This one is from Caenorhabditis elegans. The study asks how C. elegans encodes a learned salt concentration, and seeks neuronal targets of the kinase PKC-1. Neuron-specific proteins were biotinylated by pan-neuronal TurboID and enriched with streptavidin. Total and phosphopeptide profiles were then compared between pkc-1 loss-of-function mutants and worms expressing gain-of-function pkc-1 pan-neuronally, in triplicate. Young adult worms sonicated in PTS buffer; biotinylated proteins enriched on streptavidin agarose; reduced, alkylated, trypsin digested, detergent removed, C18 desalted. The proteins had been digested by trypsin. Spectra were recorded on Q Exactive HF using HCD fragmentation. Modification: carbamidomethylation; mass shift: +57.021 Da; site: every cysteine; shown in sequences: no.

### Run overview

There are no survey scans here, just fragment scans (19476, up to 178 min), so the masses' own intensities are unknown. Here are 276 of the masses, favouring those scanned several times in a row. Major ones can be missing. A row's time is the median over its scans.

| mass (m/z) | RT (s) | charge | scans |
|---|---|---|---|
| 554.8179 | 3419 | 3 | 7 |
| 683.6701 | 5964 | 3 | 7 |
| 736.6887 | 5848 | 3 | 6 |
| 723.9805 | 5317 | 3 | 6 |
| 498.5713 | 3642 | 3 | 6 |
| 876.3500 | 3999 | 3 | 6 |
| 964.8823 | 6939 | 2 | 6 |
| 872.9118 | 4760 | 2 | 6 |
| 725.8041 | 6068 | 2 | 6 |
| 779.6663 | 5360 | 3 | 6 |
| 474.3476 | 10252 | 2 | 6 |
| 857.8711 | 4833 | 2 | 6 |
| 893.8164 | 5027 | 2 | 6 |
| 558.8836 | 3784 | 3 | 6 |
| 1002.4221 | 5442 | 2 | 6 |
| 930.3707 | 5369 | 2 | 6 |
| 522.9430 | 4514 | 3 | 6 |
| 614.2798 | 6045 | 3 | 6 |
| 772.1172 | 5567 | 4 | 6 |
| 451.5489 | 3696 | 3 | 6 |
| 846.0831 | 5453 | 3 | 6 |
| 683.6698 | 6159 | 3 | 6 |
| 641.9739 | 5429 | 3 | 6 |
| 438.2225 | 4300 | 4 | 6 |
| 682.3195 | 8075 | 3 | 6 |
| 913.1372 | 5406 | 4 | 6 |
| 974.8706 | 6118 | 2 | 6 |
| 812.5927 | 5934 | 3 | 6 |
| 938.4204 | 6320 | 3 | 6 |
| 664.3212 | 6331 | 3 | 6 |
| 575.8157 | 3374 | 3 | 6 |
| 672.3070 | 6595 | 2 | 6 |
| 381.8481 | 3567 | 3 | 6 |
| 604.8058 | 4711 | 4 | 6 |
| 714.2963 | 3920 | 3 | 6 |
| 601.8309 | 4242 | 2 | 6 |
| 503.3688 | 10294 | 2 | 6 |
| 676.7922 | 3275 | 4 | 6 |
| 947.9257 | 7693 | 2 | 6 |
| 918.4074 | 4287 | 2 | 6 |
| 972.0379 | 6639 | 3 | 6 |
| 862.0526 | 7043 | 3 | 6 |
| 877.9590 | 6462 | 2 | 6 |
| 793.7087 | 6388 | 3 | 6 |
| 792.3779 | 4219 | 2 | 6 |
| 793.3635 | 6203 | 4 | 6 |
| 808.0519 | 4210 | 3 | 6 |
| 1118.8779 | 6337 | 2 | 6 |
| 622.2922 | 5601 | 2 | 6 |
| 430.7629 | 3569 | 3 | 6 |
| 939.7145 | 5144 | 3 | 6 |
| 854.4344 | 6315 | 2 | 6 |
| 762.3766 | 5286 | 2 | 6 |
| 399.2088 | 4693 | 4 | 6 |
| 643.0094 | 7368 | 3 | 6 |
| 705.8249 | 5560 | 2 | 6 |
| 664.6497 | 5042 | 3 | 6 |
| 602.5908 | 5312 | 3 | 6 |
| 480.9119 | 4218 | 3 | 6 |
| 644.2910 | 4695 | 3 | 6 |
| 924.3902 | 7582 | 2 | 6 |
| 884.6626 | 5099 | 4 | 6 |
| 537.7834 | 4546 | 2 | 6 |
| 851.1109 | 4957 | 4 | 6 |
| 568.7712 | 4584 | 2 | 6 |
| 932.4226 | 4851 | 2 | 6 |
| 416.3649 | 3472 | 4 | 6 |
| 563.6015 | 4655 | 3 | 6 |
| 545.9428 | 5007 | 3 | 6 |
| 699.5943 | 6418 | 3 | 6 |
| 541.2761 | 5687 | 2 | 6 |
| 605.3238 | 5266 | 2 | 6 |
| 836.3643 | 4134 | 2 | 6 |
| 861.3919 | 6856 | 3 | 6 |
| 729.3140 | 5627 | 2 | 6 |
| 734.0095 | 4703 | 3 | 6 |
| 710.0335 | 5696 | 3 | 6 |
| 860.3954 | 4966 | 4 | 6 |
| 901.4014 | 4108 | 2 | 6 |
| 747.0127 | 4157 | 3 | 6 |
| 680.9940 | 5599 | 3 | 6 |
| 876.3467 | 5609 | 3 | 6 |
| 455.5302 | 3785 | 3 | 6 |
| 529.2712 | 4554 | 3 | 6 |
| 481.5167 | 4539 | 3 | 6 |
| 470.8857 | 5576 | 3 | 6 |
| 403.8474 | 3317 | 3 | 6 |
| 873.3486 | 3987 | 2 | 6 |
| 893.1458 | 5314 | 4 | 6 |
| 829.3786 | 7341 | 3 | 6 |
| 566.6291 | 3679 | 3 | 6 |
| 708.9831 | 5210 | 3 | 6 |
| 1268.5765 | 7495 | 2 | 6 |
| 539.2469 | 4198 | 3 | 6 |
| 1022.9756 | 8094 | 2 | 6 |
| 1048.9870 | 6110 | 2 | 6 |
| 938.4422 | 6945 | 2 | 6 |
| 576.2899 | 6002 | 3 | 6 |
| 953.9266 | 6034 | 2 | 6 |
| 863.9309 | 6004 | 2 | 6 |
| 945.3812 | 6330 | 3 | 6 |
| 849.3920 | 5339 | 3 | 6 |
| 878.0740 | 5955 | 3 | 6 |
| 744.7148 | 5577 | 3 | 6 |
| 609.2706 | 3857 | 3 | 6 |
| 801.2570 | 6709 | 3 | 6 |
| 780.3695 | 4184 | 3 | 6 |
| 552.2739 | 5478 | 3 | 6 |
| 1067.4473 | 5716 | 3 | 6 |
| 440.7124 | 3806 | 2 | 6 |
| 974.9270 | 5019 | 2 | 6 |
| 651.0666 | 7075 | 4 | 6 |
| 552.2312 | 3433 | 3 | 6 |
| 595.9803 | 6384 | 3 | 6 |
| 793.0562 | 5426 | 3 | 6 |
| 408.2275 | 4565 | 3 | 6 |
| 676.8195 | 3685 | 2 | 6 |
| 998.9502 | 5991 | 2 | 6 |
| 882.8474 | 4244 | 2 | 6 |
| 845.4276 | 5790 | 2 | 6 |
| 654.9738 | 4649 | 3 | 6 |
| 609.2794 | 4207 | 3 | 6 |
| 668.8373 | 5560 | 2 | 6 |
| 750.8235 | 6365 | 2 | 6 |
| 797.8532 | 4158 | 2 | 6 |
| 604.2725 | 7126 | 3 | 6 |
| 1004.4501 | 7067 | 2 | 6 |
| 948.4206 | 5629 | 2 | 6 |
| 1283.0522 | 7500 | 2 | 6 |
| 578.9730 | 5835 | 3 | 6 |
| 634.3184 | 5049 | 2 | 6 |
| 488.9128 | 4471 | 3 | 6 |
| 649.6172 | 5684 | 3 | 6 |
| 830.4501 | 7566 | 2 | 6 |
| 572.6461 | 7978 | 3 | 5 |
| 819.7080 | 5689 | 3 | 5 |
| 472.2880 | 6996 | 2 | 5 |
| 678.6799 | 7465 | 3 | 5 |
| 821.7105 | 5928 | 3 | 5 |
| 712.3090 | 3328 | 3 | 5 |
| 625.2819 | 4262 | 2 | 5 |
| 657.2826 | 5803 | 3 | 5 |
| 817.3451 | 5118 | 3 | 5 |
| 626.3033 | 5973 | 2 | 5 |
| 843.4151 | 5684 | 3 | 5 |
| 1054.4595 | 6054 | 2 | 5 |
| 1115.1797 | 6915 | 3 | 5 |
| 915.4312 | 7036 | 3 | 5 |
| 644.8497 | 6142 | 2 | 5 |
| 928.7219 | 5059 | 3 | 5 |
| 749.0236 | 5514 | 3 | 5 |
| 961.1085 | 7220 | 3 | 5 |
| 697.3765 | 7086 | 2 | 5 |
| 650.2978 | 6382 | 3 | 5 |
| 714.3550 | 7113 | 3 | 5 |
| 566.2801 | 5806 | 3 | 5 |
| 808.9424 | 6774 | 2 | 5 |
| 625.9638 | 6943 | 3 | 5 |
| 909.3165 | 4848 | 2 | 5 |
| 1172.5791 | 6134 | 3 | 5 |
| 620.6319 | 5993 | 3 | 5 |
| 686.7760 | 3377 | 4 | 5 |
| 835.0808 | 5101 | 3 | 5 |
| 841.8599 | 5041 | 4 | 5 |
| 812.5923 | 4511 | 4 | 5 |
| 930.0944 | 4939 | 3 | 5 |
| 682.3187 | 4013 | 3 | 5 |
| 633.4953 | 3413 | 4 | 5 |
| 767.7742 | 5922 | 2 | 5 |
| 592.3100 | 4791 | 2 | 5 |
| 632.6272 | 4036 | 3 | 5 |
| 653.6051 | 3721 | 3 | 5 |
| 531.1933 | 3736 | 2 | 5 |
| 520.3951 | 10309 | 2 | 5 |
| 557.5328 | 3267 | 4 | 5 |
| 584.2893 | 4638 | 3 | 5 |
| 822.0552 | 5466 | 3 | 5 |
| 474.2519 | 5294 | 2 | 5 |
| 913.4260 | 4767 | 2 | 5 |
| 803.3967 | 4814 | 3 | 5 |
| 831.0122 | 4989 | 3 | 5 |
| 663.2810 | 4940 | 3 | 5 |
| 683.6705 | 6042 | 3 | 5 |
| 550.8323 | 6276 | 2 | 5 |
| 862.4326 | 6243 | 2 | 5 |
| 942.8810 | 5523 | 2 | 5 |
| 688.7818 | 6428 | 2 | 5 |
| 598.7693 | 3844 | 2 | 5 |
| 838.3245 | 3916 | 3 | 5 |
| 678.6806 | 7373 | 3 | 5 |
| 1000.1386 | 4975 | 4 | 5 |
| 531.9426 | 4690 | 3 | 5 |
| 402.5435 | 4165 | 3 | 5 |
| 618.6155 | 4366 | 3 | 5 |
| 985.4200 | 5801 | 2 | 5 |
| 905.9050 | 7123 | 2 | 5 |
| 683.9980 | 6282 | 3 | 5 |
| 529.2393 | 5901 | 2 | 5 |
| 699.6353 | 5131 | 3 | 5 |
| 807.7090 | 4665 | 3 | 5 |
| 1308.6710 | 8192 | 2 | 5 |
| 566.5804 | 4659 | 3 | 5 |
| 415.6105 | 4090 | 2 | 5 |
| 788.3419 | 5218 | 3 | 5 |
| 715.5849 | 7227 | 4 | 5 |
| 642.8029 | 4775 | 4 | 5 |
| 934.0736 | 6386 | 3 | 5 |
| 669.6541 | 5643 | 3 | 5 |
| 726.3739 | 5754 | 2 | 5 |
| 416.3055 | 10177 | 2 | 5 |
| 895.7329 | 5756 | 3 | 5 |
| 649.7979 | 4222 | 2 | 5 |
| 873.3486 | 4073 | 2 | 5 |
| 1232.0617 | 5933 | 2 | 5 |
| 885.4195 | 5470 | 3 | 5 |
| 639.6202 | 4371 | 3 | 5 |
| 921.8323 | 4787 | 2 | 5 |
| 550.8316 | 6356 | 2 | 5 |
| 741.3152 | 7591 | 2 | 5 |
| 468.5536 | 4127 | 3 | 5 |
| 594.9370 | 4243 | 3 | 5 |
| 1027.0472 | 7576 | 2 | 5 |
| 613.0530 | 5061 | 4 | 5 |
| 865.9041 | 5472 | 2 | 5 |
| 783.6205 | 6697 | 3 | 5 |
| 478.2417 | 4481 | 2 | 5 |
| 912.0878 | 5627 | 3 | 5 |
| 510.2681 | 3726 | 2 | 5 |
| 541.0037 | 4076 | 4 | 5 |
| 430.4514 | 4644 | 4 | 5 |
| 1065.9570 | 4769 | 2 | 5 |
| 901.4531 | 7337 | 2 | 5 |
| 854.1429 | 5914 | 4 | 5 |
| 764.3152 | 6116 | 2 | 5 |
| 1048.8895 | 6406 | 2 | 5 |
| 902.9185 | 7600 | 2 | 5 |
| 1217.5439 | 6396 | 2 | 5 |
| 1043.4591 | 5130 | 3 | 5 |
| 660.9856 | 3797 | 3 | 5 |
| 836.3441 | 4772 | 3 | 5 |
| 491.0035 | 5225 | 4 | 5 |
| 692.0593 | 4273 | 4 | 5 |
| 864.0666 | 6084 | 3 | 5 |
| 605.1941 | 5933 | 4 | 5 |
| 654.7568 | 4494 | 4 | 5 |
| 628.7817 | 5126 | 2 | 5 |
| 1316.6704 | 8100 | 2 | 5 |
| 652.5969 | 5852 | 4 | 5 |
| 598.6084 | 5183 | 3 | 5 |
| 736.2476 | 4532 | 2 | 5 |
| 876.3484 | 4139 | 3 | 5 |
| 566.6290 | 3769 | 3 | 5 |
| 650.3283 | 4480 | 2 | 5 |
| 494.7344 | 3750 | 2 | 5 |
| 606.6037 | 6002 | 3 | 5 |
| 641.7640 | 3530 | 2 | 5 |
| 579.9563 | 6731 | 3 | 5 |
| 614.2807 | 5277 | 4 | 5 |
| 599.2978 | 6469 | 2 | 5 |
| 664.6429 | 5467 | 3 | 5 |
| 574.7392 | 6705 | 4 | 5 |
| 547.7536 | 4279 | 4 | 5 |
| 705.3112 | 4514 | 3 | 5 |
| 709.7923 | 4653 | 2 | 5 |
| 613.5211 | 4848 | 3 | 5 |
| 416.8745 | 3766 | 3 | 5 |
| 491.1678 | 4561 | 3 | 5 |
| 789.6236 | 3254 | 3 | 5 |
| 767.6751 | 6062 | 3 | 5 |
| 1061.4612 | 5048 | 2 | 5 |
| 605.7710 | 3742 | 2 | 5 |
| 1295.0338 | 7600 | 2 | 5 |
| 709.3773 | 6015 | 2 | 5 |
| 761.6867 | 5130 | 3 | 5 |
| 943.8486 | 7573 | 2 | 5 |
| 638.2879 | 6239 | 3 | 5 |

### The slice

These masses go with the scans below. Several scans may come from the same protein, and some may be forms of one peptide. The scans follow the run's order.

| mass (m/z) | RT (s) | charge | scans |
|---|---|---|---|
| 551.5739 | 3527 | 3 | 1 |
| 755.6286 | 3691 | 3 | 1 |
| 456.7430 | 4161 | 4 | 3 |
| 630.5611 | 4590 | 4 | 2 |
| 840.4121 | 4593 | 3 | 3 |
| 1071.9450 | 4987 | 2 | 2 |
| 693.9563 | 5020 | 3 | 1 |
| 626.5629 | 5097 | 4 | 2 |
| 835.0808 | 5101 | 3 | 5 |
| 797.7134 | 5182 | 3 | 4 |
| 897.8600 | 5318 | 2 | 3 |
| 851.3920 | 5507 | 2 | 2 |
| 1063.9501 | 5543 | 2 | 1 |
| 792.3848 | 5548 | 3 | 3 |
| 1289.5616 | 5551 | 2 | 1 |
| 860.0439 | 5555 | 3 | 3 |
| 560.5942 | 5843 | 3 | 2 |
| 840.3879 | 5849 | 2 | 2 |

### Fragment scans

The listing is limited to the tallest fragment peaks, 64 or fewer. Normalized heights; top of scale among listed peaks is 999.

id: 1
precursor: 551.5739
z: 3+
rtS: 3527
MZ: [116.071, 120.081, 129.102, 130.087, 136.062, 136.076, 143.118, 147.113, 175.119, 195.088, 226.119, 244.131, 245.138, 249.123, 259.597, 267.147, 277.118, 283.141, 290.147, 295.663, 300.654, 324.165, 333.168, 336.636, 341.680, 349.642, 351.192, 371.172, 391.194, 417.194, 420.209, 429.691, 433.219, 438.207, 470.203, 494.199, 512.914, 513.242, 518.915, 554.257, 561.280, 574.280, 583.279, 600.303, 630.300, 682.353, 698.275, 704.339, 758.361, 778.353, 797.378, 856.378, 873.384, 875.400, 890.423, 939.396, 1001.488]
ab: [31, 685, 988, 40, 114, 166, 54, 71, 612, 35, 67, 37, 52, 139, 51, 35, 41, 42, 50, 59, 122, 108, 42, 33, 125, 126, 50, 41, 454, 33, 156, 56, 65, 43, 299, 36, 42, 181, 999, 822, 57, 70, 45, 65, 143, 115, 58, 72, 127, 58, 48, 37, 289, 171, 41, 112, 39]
Peak annotations: 518.92: precursor-H3PO4+++, 554.26: y4, 120.08: Imm-F, 175.12: y1, 391.19: y3, 873.38: b7-H3PO4, 136.08: Imm-Y, 630.30: b5-H3PO4, 249.12: a2, 758.36: b6-H3PO4, 341.68: y5++, 682.35: y5, 704.34: y11-H3PO4++, 433.22: b3, 561.28: b4, 290.15: y2, 797.38: y6, 333.17: y5-NH3++, 277.12: b2, 1001.49: b8-H3PO4, 244.13: internal DK
Peptide matches:
#1 FERQS[Phospho]QDKYTDR | 99%
Source protein: Patterned Expression Site (pes-8, A0A4V0INE6)

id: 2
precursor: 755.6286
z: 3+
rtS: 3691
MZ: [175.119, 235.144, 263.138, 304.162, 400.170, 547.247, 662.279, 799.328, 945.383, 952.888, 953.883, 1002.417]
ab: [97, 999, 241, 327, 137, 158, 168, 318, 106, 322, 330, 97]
Peak annotations: 235.14: a2, 304.16: y2, 952.89: y15-H3PO4++, 799.33: y6, 263.14: b2, 662.28: y5, 547.25: y4, 400.17: y6++, 945.38: b7, 1002.42: y16-H3PO4++, 175.12: y1
Peptide matches:
#1 YVTES[Phospho]REYDQDHDNEER | 60%
#2 YVT[Phospho]ESREYDQDHDNEER | 35%
The fragments leave the site open.
Source protein: Patterned Expression Site (pes-8, A0A4V0INE6)

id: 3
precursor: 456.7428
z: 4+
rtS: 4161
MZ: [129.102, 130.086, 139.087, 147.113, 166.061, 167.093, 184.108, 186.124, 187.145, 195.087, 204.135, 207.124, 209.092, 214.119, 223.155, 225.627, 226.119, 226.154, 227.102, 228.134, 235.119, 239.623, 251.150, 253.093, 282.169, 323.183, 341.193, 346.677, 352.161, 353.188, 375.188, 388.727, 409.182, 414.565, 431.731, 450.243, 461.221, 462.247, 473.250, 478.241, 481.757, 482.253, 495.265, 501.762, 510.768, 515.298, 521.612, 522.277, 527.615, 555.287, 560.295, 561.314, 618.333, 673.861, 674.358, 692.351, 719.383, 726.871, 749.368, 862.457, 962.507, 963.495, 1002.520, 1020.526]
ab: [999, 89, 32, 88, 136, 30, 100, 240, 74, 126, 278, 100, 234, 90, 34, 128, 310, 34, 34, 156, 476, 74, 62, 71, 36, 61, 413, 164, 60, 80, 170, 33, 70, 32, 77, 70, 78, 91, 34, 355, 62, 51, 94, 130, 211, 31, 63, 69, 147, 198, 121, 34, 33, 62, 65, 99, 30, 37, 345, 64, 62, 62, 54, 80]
Peak annotations: 129.10: y1-H2O, 235.12: internal PH, 341.19: y3, 478.24: b4, 749.37: y7, 226.12: b2-H2O, 204.14: y2, 186.12: y2-H2O, 510.77: y10++, 555.29: y5, 375.19: y7++, 346.68: y6++, 228.13: internal LN, 527.62: y15+++, 501.76: y10-H2O++, 195.09: internal GH, 560.30: y11++, 207.12: internal PH-CO, 692.35: y6, 495.27: b14+++, 462.25: internal PHLN, 214.12: internal NV, 130.09: y1-NH3, 147.11: y1, 1020.53: y10, 353.19: b6++, 461.22: b4-NH3, 431.73: y8++, 239.62: b4++, 253.09: internal DH, 450.24: a4, 409.18: internal GHVD, 674.36: y13++ M+1, 862.46: y8, 251.15: internal HL, 963.50: y9, 481.76: b9++, 673.86: y13++, 962.51: b9, 323.18: y3-H2O, 352.16: internal HVD, 1002.52: y10-H2O, 482.25: y9++, 226.15: internal KP, 227.10: b2-NH3, 561.31: internal PHLNV, 223.16: internal HL-CO, 473.25: b9-NH3++, 618.33: internal PHLNVG, 167.09: internal GH-CO
Peptide matches:
#1 DKPHLNVGTIGHVDHGK | 99%
Source protein: Elongation factor Tu, mitochondrial (tufm-1, G5ECM6)

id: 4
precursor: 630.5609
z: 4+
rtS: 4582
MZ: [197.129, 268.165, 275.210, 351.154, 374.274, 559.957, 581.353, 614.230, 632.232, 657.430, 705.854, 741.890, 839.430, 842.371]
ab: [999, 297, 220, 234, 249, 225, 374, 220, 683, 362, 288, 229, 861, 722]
Peak annotations: 197.13: internal PV, 839.43: y17++, 842.37: b8, 632.23: b6, 657.43: y6, 268.17: internal PVA, 705.85: y14++, 374.27: y3, 559.96: y17+++, 275.21: y2, 614.23: b6-H2O
Peptide matches:
#1 DGPNM[Oxidation]TPLPVATAGGGDKS[Phospho]PSVVKK | 75%
#2 DGPNM[Oxidation]TPLPVAT[Phospho]AGGGDKSPSVVKK | 15%
The fragments leave the site open.
Source protein: Serine/threonine-protein phosphatase 2A regulatory subunit pptr-1 (pptr-1, O18178)

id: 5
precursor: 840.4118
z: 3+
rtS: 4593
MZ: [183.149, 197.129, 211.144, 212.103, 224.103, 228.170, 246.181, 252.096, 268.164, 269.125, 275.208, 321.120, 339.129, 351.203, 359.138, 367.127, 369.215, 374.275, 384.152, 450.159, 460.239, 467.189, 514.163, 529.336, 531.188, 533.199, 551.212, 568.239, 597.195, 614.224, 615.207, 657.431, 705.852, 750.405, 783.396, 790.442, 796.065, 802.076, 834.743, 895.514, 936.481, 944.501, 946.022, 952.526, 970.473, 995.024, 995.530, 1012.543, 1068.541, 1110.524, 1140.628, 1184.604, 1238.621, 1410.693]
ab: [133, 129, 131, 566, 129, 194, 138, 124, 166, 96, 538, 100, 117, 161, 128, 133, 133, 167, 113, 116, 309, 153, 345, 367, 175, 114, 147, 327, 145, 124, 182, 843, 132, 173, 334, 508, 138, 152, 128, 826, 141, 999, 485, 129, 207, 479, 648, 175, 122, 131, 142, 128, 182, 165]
Peak annotations: 944.50: y19++, 657.43: y6, 895.51: y19-H3PO4++, 995.53: y20++ M+1, 212.10: internal PN, 275.21: y2, 790.44: y17-H3PO4++, 995.02: y20++, 514.16: b5-NH3, 568.24: b6-CH4SO, 228.17: internal VK, 615.21: b6-NH3, 1238.62: y12, 531.19: b5, 374.28: y3, 268.16: internal PVA, 1410.69: y14, 467.19: b5-CH4SO, 1140.63: y12-H3PO4, 183.15: internal PL-CO, 367.13: b4-NH3, 369.22: internal PVAT, 705.85: y14++, 211.14: internal PL, 197.13: internal PV, 952.53: y8, 359.14: internal PNM[Oxidation], 834.74: precursor-NH3+++, 614.22: b6-H2O, 252.10: b3-H2O, 1068.54: y21++, 384.15: b4, 269.13: internal GPN
Peptide matches:
#1 DGPNM[Oxidation]TPLPVATAGGGDKS[Phospho]PSVVKK | 90%
Source protein: Serine/threonine-protein phosphatase 2A regulatory subunit pptr-1 (pptr-1, O18178)

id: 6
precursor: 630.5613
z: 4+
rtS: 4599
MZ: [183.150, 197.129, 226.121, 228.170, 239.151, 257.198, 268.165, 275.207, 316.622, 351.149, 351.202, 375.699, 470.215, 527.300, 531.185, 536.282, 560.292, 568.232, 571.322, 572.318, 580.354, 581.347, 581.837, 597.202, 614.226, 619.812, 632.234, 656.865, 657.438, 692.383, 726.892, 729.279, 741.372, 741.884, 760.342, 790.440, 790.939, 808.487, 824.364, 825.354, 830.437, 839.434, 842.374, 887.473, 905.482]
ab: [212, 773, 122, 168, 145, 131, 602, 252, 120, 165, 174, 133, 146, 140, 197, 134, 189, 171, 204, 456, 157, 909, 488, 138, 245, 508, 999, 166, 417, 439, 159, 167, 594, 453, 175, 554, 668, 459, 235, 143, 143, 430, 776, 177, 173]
The same neutral mass as scan 5, at another charge and at about the same time. The peaks in common include that scan's b5, y2 and y6.
Peak annotations: 632.23: b6, 842.37: b8, 197.13: internal PV, 790.94: y17-H3PO4++ M+1, 268.17: internal PVA, 741.37: y15++, 790.44: y17-H3PO4++, 619.81: y12++, 692.38: y15-H3PO4++, 839.43: y17++, 657.44: y6, 275.21: y2, 614.23: b6-H2O, 824.36: b8-H2O, 531.19: b5, 887.47: y18-NH3++, 228.17: internal VK, 729.28: b7, 656.87: y14-H3PO4++, 825.35: b8-NH3, 830.44: y17-H2O++, 257.20: y2-H2O
Peptide matches:
#1 DGPNM[Oxidation]TPLPVATAGGGDKS[Phospho]PSVVKK | 85%
Source protein: Serine/threonine-protein phosphatase 2A regulatory subunit pptr-1 (pptr-1, O18178)

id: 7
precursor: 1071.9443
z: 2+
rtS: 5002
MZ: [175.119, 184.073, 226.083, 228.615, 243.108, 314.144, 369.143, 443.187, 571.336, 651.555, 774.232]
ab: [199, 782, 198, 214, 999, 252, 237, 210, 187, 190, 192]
Peak annotations: 243.11: b2, 314.14: b3, 443.19: b4, 175.12: y1, 226.08: b2-NH3
Peptide matches:
#1 NQAEYDQGSVM[Oxidation]AGGTYS[Phospho]LR | 20%
#2 NQAEYDQGSVM[Oxidation]AGGT[Phospho]YSLR | 15%
#3 NQAEYDQGS[Phospho]VM[Oxidation]AGGTYSLR | 15%
#4 NQAEYDQGSVM[Oxidation]AGGTY[Phospho]SLR | 5%
The fragments leave the site open.
Source protein: Patterned Expression Site (pes-8, A0A4V0INE6), if the peptide is right

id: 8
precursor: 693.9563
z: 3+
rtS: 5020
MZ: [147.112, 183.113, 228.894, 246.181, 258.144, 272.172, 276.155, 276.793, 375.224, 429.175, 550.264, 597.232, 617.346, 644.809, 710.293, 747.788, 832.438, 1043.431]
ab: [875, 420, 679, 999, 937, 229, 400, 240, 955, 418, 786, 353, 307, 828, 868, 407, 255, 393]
Peak annotations: 375.22: y3, 258.14: y2-H2O, 147.11: y1, 710.29: b5, 550.26: b4, 747.79: b12-H3PO4++, 276.16: y2, 617.35: y5
Peptide matches:
#1 ERTYCLS[Phospho]DDDQEIVEK | 90%
Source protein: Patterned Expression Site (pes-8, A0A4V0INE6)

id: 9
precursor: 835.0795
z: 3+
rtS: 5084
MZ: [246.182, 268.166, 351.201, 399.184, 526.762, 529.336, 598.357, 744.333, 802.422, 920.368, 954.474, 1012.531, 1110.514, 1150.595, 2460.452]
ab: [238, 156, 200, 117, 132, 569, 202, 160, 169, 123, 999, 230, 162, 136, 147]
Peak annotations: 954.47: b9, 529.34: y5, 246.18: y2, 598.36: y6-H3PO4, 802.42: precursor-H3PO4+++, 1110.51: y11, 744.33: b7, 268.17: internal PVA, 1150.60: b11
Peptide matches:
#1 KDGPNMTPLPVATAGGGDKS[Phospho]PSVVK | 90%
Source protein: Serine/threonine-protein phosphatase 2A regulatory subunit pptr-1 (pptr-1, O18178)

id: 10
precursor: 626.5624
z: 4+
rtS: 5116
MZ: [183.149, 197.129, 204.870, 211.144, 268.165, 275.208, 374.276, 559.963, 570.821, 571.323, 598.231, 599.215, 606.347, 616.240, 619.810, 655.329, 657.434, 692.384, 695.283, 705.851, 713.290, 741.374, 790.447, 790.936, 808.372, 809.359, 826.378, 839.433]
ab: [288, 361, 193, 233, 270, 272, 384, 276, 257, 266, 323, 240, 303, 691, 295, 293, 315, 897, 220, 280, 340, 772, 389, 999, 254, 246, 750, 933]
Against scan 5, this peptide measures about 15.99 Da lighter. Recurring here: scan 5's y2, y3, y6 and y14++.
Peak annotations: 839.43: y17++, 692.38: y15-H3PO4++, 741.37: y15++, 826.38: b8, 616.24: b6, 790.45: y17-H3PO4++, 374.28: y3, 197.13: internal PV, 713.29: b7, 598.23: b6-H2O, 657.43: y6, 606.35: y13-H3PO4++, 619.81: y12++, 655.33: y13++, 183.15: internal PL-CO, 705.85: y14++, 559.96: y17+++, 275.21: y2, 268.17: internal PVA, 571.32: y12-H3PO4++ M+1, 570.82: y12-H3PO4++, 808.37: b8-H2O, 599.22: b6-NH3, 211.14: internal PL, 695.28: b7-H2O
Peptide matches:
#1 DGPNMTPLPVATAGGGDKS[Phospho]PSVVKK | 85%
Source protein: Serine/threonine-protein phosphatase 2A regulatory subunit pptr-1 (pptr-1, O18178)

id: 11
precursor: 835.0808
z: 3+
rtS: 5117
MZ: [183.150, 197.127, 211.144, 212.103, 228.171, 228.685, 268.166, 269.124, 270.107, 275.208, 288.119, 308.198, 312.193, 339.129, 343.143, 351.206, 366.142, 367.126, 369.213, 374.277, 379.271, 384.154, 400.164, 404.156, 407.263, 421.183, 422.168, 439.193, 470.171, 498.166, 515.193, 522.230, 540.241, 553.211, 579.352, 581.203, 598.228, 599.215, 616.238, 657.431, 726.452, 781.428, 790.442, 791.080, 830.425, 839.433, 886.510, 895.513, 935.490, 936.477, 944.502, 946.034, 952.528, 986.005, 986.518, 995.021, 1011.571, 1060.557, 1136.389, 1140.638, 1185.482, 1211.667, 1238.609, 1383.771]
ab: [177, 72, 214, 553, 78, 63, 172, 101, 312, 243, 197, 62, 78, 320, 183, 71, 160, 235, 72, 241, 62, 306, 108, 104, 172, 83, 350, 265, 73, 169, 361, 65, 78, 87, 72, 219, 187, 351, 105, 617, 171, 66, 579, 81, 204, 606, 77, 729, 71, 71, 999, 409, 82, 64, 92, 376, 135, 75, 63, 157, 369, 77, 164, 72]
The same neutral mass as scan 10, in a different charge state and at about the same time. Recurring here: scan 10's b6, y2, y3, y6 and y17++.
Peak annotations: 944.50: y19++, 895.51: y19-H3PO4++, 657.43: y6, 839.43: y17++, 790.44: y17-H3PO4++, 212.10: internal PN, 946.03: y20-H3PO4++, 995.02: y20++, 515.19: b5, 599.22: b6-NH3, 270.11: b3, 384.15: b4, 275.21: y2, 374.28: y3, 367.13: b4-NH3, 211.14: internal PL, 830.43: y17-H2O++, 598.23: b6-H2O, 343.14: internal PNM, 183.15: internal PL-CO, 407.26: internal PLPV, 268.17: internal PVA, 726.45: y7-H3PO4, 498.17: b5-NH3, 1238.61: y12, 366.14: b4-H2O, 1140.64: y12-H3PO4, 1011.57: y21-H3PO4++, 400.16: internal GPNM, 616.24: b6, 269.12: internal GPN, 986.52: y20-NH3++, 952.53: y8, 312.19: internal TPL, 228.17: internal VK, 1211.67: y13-H3PO4, 1060.56: y21++, 1383.77: y15-H3PO4, 197.13: internal PV, 369.21: internal PVAT, 579.35: internal PLPVAT, 935.49: y8-NH3, 986.01: y20-H2O++, 308.20: internal PLP
Peptide matches:
#1 DGPNMTPLPVATAGGGDKS[Phospho]PSVVKK | 98%
Source protein: Serine/threonine-protein phosphatase 2A regulatory subunit pptr-1 (pptr-1, O18178)

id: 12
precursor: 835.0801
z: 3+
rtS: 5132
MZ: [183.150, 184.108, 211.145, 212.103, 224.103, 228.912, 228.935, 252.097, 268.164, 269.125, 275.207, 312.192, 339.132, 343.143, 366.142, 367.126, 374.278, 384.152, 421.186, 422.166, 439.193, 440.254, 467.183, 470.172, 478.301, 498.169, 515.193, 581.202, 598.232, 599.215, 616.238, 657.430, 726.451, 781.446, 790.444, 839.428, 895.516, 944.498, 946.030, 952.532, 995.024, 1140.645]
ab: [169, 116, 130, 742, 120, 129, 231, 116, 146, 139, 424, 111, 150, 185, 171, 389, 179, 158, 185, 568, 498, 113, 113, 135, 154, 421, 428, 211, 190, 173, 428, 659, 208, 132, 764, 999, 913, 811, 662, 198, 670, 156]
The same neutral mass as scan 10, at another charge and at about the same time. Recurring here: that scan's b6, y2, y3, y6 and y17++.
Peak annotations: 839.43: y17++, 895.52: y19-H3PO4++, 944.50: y19++, 790.44: y17-H3PO4++, 212.10: internal PN, 995.02: y20++, 946.03: y20-H3PO4++, 657.43: y6, 616.24: b6, 515.19: b5, 275.21: y2, 498.17: b5-NH3, 367.13: b4-NH3, 726.45: y7-H3PO4, 952.53: y8, 598.23: b6-H2O, 343.14: internal PNM, 374.28: y3, 599.22: b6-NH3, 366.14: b4-H2O, 183.15: internal PL-CO, 384.15: b4, 1140.65: y12-H3PO4, 478.30: internal PLPVA, 268.16: internal PVA, 269.13: internal GPN, 211.15: internal PL, 252.10: b3-H2O, 184.11: internal PN-CO, 440.25: internal PVATA, 312.19: internal TPL
Peptide matches:
#1 DGPNMTPLPVATAGGGDKS[Phospho]PSVVKK | 90%
Source protein: Serine/threonine-protein phosphatase 2A regulatory subunit pptr-1 (pptr-1, O18178)

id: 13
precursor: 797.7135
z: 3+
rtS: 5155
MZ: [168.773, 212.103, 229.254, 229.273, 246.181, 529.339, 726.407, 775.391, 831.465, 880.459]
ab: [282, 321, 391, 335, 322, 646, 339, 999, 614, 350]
Peak annotations: 775.39: y16++, 529.34: y5, 831.47: y18-H3PO4++, 880.46: y18++, 726.41: y16-H3PO4++, 246.18: y2, 212.10: internal PN
Peptide matches:
#1 DGPNM[Oxidation]TPLPVATAGGGDKS[Phospho]PSVVK | 50%
#2 DGPNM[Oxidation]TPLPVAT[Phospho]AGGGDKSPSVVK | 10%
The fragments leave the site open.
Source protein: Serine/threonine-protein phosphatase 2A regulatory subunit pptr-1 (pptr-1, O18178), if the peptide is right

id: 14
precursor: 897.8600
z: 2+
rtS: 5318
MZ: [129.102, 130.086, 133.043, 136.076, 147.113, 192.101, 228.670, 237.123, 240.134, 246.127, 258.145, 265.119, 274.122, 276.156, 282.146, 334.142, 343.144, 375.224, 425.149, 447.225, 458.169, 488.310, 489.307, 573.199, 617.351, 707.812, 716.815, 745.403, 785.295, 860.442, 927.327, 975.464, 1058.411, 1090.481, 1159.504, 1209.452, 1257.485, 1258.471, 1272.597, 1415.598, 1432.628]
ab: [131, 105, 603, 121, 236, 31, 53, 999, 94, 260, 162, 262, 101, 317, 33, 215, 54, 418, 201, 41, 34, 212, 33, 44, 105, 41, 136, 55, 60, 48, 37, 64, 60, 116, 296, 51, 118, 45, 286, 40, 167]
Against scan 8, this peptide measures about 285.14 Da lighter. Recurring here: scan 8's y1, y2, y3 and y5. Moved by the same mass: that scan's b4 to 265.12 (b2 here), b5 to 425.15 (b3 here).
Peak annotations: 237.12: a2, 133.04: Imm-C(cam), 375.22: y3, 276.16: y2, 1159.50: y10-H3PO4, 1272.60: y11-H3PO4, 265.12: b2, 246.13: internal CL-CO, 147.11: y1, 488.31: y4, 425.15: b3, 1432.63: y12-H3PO4, 258.15: y2-H2O, 716.82: y12-H3PO4++, 129.10: y1-H2O, 136.08: Imm-Y, 1257.49: y10, 1090.48: y9, 617.35: y5, 130.09: y1-NH3, 274.12: internal CL, 975.46: y8, 745.40: y6, 1209.45: b10-H3PO4, 860.44: y7
Peptide matches:
#1 TYCLS[Phospho]DDDQEIVEK | 99%
Source protein: Patterned Expression Site (pes-8, A0A4V0INE6)

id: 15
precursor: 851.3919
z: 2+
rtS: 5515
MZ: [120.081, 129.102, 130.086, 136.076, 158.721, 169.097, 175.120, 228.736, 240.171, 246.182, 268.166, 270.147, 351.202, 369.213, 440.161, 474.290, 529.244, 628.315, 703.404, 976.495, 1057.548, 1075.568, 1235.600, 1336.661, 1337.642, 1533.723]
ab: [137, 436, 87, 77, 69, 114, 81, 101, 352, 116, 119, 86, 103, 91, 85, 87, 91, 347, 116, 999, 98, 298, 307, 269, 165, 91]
Peak annotations: 976.50: y9, 129.10: y1-H2O, 628.32: b6-H3PO4, 1235.60: y11, 1075.57: y10, 1336.66: y12, 268.17: b3-H3PO4, 703.40: y6, 246.18: y2, 169.10: b2-H3PO4, 1057.55: y10-H2O, 369.21: b4-H3PO4, 529.24: b5-H3PO4, 130.09: y1-NH3, 474.29: y4
Peptide matches:
#1 VS[Phospho]VTCVGTDTQDIVK | 98%
Source protein: Patterned Expression Site (pes-8, A0A4V0INE6)

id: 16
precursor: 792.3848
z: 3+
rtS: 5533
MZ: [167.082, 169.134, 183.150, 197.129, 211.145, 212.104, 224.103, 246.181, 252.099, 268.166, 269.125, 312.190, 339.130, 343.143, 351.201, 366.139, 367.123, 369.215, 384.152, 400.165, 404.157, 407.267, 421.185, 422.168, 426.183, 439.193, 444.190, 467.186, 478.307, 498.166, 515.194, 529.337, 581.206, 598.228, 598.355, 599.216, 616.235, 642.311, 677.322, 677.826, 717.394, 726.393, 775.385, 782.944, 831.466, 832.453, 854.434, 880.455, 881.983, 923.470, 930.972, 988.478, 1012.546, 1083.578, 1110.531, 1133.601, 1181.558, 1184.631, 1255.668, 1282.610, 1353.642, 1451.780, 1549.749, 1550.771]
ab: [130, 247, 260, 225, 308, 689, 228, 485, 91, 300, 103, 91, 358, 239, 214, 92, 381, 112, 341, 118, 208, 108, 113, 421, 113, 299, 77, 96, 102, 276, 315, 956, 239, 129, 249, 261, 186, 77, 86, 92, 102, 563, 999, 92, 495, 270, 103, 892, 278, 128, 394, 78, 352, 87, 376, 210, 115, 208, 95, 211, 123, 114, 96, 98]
Relative to scan 9, the neutral mass is about 128.08 Da lighter. Shared peaks include that scan's y2, y5 and y11. Moved by the same mass: that scan's b7 to 616.24 (b6 here).
Peak annotations: 775.39: y16++, 529.34: y5, 880.46: y18++, 212.10: internal PN, 726.39: y16-H3PO4++, 831.47: y18-H3PO4++, 246.18: y2, 930.97: y19++, 367.12: b4-NH3, 1110.53: y11, 1012.55: y11-H3PO4, 384.15: b4, 515.19: b5, 211.15: internal PL, 268.17: internal PVA, 881.98: y19-H3PO4++, 498.17: b5-NH3, 599.22: b6-NH3, 183.15: internal PL-CO, 598.36: y6-H3PO4, 169.13: internal PV-CO, 343.14: internal PNM, 197.13: internal PV, 1282.61: y13, 1184.63: y13-H3PO4, 616.24: b6, 598.23: b6-H2O, 1353.64: y14, 400.17: internal GPNM, 1181.56: y12, 1451.78: y16-H3PO4, 369.22: internal PVAT, 407.27: internal PLPV, 269.13: internal GPN, 1549.75: y16, 1255.67: y14-H3PO4, 677.83: y14++ M+1, 366.14: b4-H2O, 782.94: y17-H3PO4++, 252.10: b3-H2O, 312.19: internal TPL, 1083.58: y12-H3PO4, 677.32: y14++, 444.19: internal PNMT
Peptide matches:
#1 DGPNMTPLPVATAGGGDKS[Phospho]PSVVK | 98%
Source protein: Serine/threonine-protein phosphatase 2A regulatory subunit pptr-1 (pptr-1, O18178)

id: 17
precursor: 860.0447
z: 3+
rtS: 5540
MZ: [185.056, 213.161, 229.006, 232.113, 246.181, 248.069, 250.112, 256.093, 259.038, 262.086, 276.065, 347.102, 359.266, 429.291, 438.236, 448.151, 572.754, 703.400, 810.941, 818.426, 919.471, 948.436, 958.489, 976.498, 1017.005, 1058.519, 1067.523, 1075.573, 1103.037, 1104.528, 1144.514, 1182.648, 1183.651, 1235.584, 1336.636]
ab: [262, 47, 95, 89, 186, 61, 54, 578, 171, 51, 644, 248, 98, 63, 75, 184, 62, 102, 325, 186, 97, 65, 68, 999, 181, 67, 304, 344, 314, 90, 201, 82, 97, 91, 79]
Relative to scan 15, this peptide measures about 876.34 Da heavier. Shared peaks include that scan's y2, y6, y9, y10, y11 and y12.
Peak annotations: 976.50: y9, 276.07: b2, 1075.57: y10, 1103.04: y21-H3PO4++, 1067.52: y20-H3PO4++, 347.10: b3, 1144.51: b11-H3PO4, 818.43: y7, 246.18: y2, 448.15: b4, 1017.01: y19-H3PO4++, 703.40: y6, 359.27: y3, 919.47: y8, 1235.58: y11, 1336.64: y12, 958.49: y9-H2O, 572.75: b11-H3PO4++, 248.07: a2, 262.09: internal TC, 213.16: internal IV
Peptide matches:
#1 DCATGTDRVS[Phospho]VTCVGTDTQDIVK | 70%
#2 DCATGT[Phospho]DRVSVTCVGTDTQDIVK | 25%
The fragments leave the site open.
Source protein: Patterned Expression Site (pes-8, A0A4V0INE6)

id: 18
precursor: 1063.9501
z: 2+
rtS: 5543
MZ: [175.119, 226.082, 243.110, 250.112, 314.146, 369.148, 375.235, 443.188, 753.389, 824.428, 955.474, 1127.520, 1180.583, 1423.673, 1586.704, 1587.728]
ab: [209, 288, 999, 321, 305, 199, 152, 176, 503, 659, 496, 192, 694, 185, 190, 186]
Peak annotations: 243.11: b2, 1180.58: y12-H3PO4, 824.43: y8, 753.39: y7, 955.47: y9, 314.15: b3, 226.08: b2-NH3, 175.12: y1, 1423.67: y14-H3PO4, 443.19: b4, 375.24: y3
Peptide matches:
#1 NQAEYDQGS[Phospho]VMAGGTYSLR | 99%
Source protein: Patterned Expression Site (pes-8, A0A4V0INE6)

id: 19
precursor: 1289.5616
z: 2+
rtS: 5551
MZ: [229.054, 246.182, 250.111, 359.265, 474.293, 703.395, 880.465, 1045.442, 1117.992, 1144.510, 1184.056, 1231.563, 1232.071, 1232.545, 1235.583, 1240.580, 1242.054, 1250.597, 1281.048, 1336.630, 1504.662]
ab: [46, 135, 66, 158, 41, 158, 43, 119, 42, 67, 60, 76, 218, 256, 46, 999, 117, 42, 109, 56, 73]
Peak annotations: 1240.58: precursor-H3PO4++, 1232.07: y22++, 359.27: y3, 703.40: y6, 246.18: y2, 1045.44: b10-H3PO4, 1281.05: precursor-NH3++, 1504.66: b14-H3PO4, 1144.51: b11-H3PO4, 1336.63: y12, 1235.58: y11, 880.47: y16-H3PO4++, 1117.99: b21-H3PO4++, 474.29: y4
Peptide matches:
#1 DCATGTDRVS[Phospho]VTCVGTDTQDIVK | 40%
#2 DCAT[Phospho]GTDRVSVTCVGTDTQDIVK | 25%
#3 DCATGT[Phospho]DRVSVTCVGTDTQDIVK | 20%
The fragments leave the site open.
Source protein: Patterned Expression Site (pes-8, A0A4V0INE6)

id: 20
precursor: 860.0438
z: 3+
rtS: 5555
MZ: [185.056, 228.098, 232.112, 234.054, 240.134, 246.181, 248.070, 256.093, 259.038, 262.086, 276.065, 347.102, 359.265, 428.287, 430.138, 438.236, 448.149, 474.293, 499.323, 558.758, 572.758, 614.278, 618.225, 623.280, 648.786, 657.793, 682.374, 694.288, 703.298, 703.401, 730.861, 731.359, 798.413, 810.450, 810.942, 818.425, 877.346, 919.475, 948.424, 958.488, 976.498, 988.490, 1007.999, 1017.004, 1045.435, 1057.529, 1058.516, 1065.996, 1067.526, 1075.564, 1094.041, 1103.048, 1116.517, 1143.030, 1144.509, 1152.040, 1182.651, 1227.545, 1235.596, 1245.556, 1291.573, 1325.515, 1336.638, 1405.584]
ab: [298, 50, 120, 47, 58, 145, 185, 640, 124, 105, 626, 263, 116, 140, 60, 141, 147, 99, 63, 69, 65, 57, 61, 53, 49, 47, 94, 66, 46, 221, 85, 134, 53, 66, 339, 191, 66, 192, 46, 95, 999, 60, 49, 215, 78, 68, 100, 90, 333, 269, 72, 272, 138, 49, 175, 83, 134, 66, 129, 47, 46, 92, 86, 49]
Relative to scan 15, the neutral mass is about 876.34 Da heavier. Recurring here: scan 15's y2, y4, y6, y9, y10, y11 and y12.
Peak annotations: 976.50: y9, 276.07: b2, 1067.53: y20-H3PO4++, 1103.05: y21-H3PO4++, 1075.56: y10, 347.10: b3, 703.40: y6, 1017.00: y19-H3PO4++, 919.48: y8, 818.43: y7, 248.07: a2, 1144.51: b11-H3PO4, 448.15: b4, 246.18: y2, 1116.52: y20++, 1235.60: y11, 359.27: y3, 262.09: internal TC, 474.29: y4, 958.49: y9-H2O, 1325.52: b12-H2O, 1066.00: y19++, 1336.64: y12, 1152.04: y21++, 1045.44: b10-H3PO4, 877.35: b8, 572.76: b11-H3PO4++, 430.14: b4-H2O, 988.49: y18-H3PO4++, 623.28: b12-H3PO4++, 1143.03: y21-H2O++, 1405.58: b13-H3PO4, 1245.56: b12-H3PO4, 703.30: b13-H3PO4++
Peptide matches:
#1 DCATGTDRVS[Phospho]VTCVGTDTQDIVK | 95%
Source protein: Patterned Expression Site (pes-8, A0A4V0INE6)

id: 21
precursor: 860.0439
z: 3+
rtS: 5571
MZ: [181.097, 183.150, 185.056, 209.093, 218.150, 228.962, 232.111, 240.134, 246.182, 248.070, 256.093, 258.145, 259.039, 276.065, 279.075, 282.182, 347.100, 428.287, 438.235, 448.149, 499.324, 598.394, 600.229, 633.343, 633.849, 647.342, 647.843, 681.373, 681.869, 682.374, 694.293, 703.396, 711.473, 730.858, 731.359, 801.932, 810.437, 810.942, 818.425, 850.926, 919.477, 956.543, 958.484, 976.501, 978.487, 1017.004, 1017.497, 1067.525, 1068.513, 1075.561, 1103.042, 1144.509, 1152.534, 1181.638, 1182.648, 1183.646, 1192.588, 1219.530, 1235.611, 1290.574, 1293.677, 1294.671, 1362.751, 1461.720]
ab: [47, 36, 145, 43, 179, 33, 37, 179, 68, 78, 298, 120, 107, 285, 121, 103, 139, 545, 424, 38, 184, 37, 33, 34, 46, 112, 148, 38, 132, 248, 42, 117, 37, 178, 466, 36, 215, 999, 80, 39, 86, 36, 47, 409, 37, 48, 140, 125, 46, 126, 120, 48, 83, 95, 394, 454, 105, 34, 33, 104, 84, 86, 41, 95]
The same precursor as scan 20 and at about the same time. The peaks in common include that scan's b4, y2, y6, y7, y8, y9, y10 and y11.
Peak annotations: 976.50: y9, 276.07: b2, 240.13: internal VGT-H2O, 347.10: b3, 1075.56: y10, 1067.53: y20-H3PO4++, 258.15: internal VGT, 1103.04: y21-H3PO4++, 703.40: y6, 919.48: y8, 818.43: y7, 248.07: a2, 246.18: y2, 1017.00: y19-H3PO4++, 1144.51: b11-H3PO4, 958.48: y9-H2O, 448.15: b4, 1235.61: y11
Peptide matches:
#1 DCATGTDRVS[Phospho]VTCVGTDTQDIVK | 80%
#2 DCATGT[Phospho]DRVSVTCVGTDTQDIVK | 10%
#3 DCATGTDRVSVT[Phospho]CVGTDTQDIVK | 5%
The fragments leave the site open.
Source protein: Patterned Expression Site (pes-8, A0A4V0INE6)

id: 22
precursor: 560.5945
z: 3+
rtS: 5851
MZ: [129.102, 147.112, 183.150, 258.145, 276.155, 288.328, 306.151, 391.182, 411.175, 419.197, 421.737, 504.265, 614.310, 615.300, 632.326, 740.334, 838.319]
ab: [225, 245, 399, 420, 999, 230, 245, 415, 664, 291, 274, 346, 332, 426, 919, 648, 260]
Peak annotations: 276.16: y2, 632.33: y5, 411.18: b4-H3PO4, 740.33: b7-H3PO4, 615.30: y5-NH3, 258.15: y2-H2O, 391.18: y3, 504.27: y4, 614.31: y5-H2O, 419.20: b8-H3PO4++, 421.74: y7++, 838.32: b7, 306.15: b6-H3PO4++, 147.11: y1, 129.10: y1-H2O
Peptide matches:
#1 GS[Phospho]FHVTEPIQIDEK | 85%
#2 GSFHVT[Phospho]EPIQIDEK | 15%
The fragments leave the site open.
Source protein: Isoform b of Inositol hexakisphosphate and diphosphoinositol-pentakisphosphate kinase (F46F11.1, P91309-2)

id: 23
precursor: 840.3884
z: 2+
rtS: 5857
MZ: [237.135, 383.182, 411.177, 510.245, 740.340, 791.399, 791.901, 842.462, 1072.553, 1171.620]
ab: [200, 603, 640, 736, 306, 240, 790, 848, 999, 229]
Peak annotations: 1072.55: y9, 842.46: y7, 510.25: b5-H3PO4, 411.18: b4-H3PO4, 740.34: b7-H3PO4, 791.40: precursor-H3PO4++, 1171.62: y10, 237.14: internal HV
Peptide matches:
#1 GS[Phospho]FHVTEPIQIDEK | 60%
Source protein: Isoform b of Inositol hexakisphosphate and diphosphoinositol-pentakisphosphate kinase (F46F11.1, P91309-2), if the peptide is right

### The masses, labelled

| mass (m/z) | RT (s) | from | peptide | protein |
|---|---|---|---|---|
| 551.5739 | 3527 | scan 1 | FERQS[Phospho]QDKYTDR | pes-8 |
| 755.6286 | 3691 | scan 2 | YVTES[Phospho]REYDQDHDNEER (site uncertain) | pes-8 |
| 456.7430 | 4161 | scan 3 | DKPHLNVGTIGHVDHGK | tufm-1 |
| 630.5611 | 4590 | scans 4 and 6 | DGPNM[Oxidation]TPLPVATAGGGDKS[Phospho]PSVVKK | pptr-1 |
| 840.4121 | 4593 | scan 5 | DGPNM[Oxidation]TPLPVATAGGGDKS[Phospho]PSVVKK | pptr-1 |
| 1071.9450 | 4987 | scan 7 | NQAEYDQGSVM[Oxidation]AGGTYS[Phospho]LR (only a guess) | pes-8, if the peptide is right |
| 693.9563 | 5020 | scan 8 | ERTYCLS[Phospho]DDDQEIVEK | pes-8 |
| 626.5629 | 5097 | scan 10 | DGPNMTPLPVATAGGGDKS[Phospho]PSVVKK | pptr-1 |
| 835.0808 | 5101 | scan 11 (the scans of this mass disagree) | DGPNMTPLPVATAGGGDKS[Phospho]PSVVKK | pptr-1 |
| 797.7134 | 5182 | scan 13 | DGPNM[Oxidation]TPLPVATAGGGDKS[Phospho]PSVVK (only a guess) | pptr-1, if the peptide is right |
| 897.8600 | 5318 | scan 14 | TYCLS[Phospho]DDDQEIVEK | pes-8 |
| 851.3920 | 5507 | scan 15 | VS[Phospho]VTCVGTDTQDIVK | pes-8 |
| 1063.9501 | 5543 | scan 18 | NQAEYDQGS[Phospho]VMAGGTYSLR | pes-8 |
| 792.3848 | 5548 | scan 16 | DGPNMTPLPVATAGGGDKS[Phospho]PSVVK | pptr-1 |
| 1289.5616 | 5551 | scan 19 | DCATGTDRVS[Phospho]VTCVGTDTQDIVK (site uncertain) | pes-8 |
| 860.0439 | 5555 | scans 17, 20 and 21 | DCATGTDRVS[Phospho]VTCVGTDTQDIVK | pes-8 |
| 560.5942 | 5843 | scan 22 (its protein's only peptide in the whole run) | GS[Phospho]FHVTEPIQIDEK (site uncertain) | F46F11.1 (rests on one peptide) |
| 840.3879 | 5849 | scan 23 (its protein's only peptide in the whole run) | GS[Phospho]FHVTEPIQIDEK (uncertain) | F46F11.1, if the peptide is right (rests on one peptide) |

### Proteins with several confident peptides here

- Scans 1, 2, 8, 14, 15, 17, 18, 19, 20 and 21: 7 peptides of Patterned Expression Site (pes-8, A0A4V0INE6). These scans cover residues 270-292, 320-338, 367-378, 406-421 and 431-447 of its 464 residues. Scan 7 may belong here too.
- Scans 4, 5, 6, 9, 10, 11, 12 and 16: 3 peptides of Serine/threonine-protein phosphatase 2A regulatory subunit pptr-1 (pptr-1, O18178). These scans cover residues 504-529 of its 542 residues. Scan 13 may belong here too.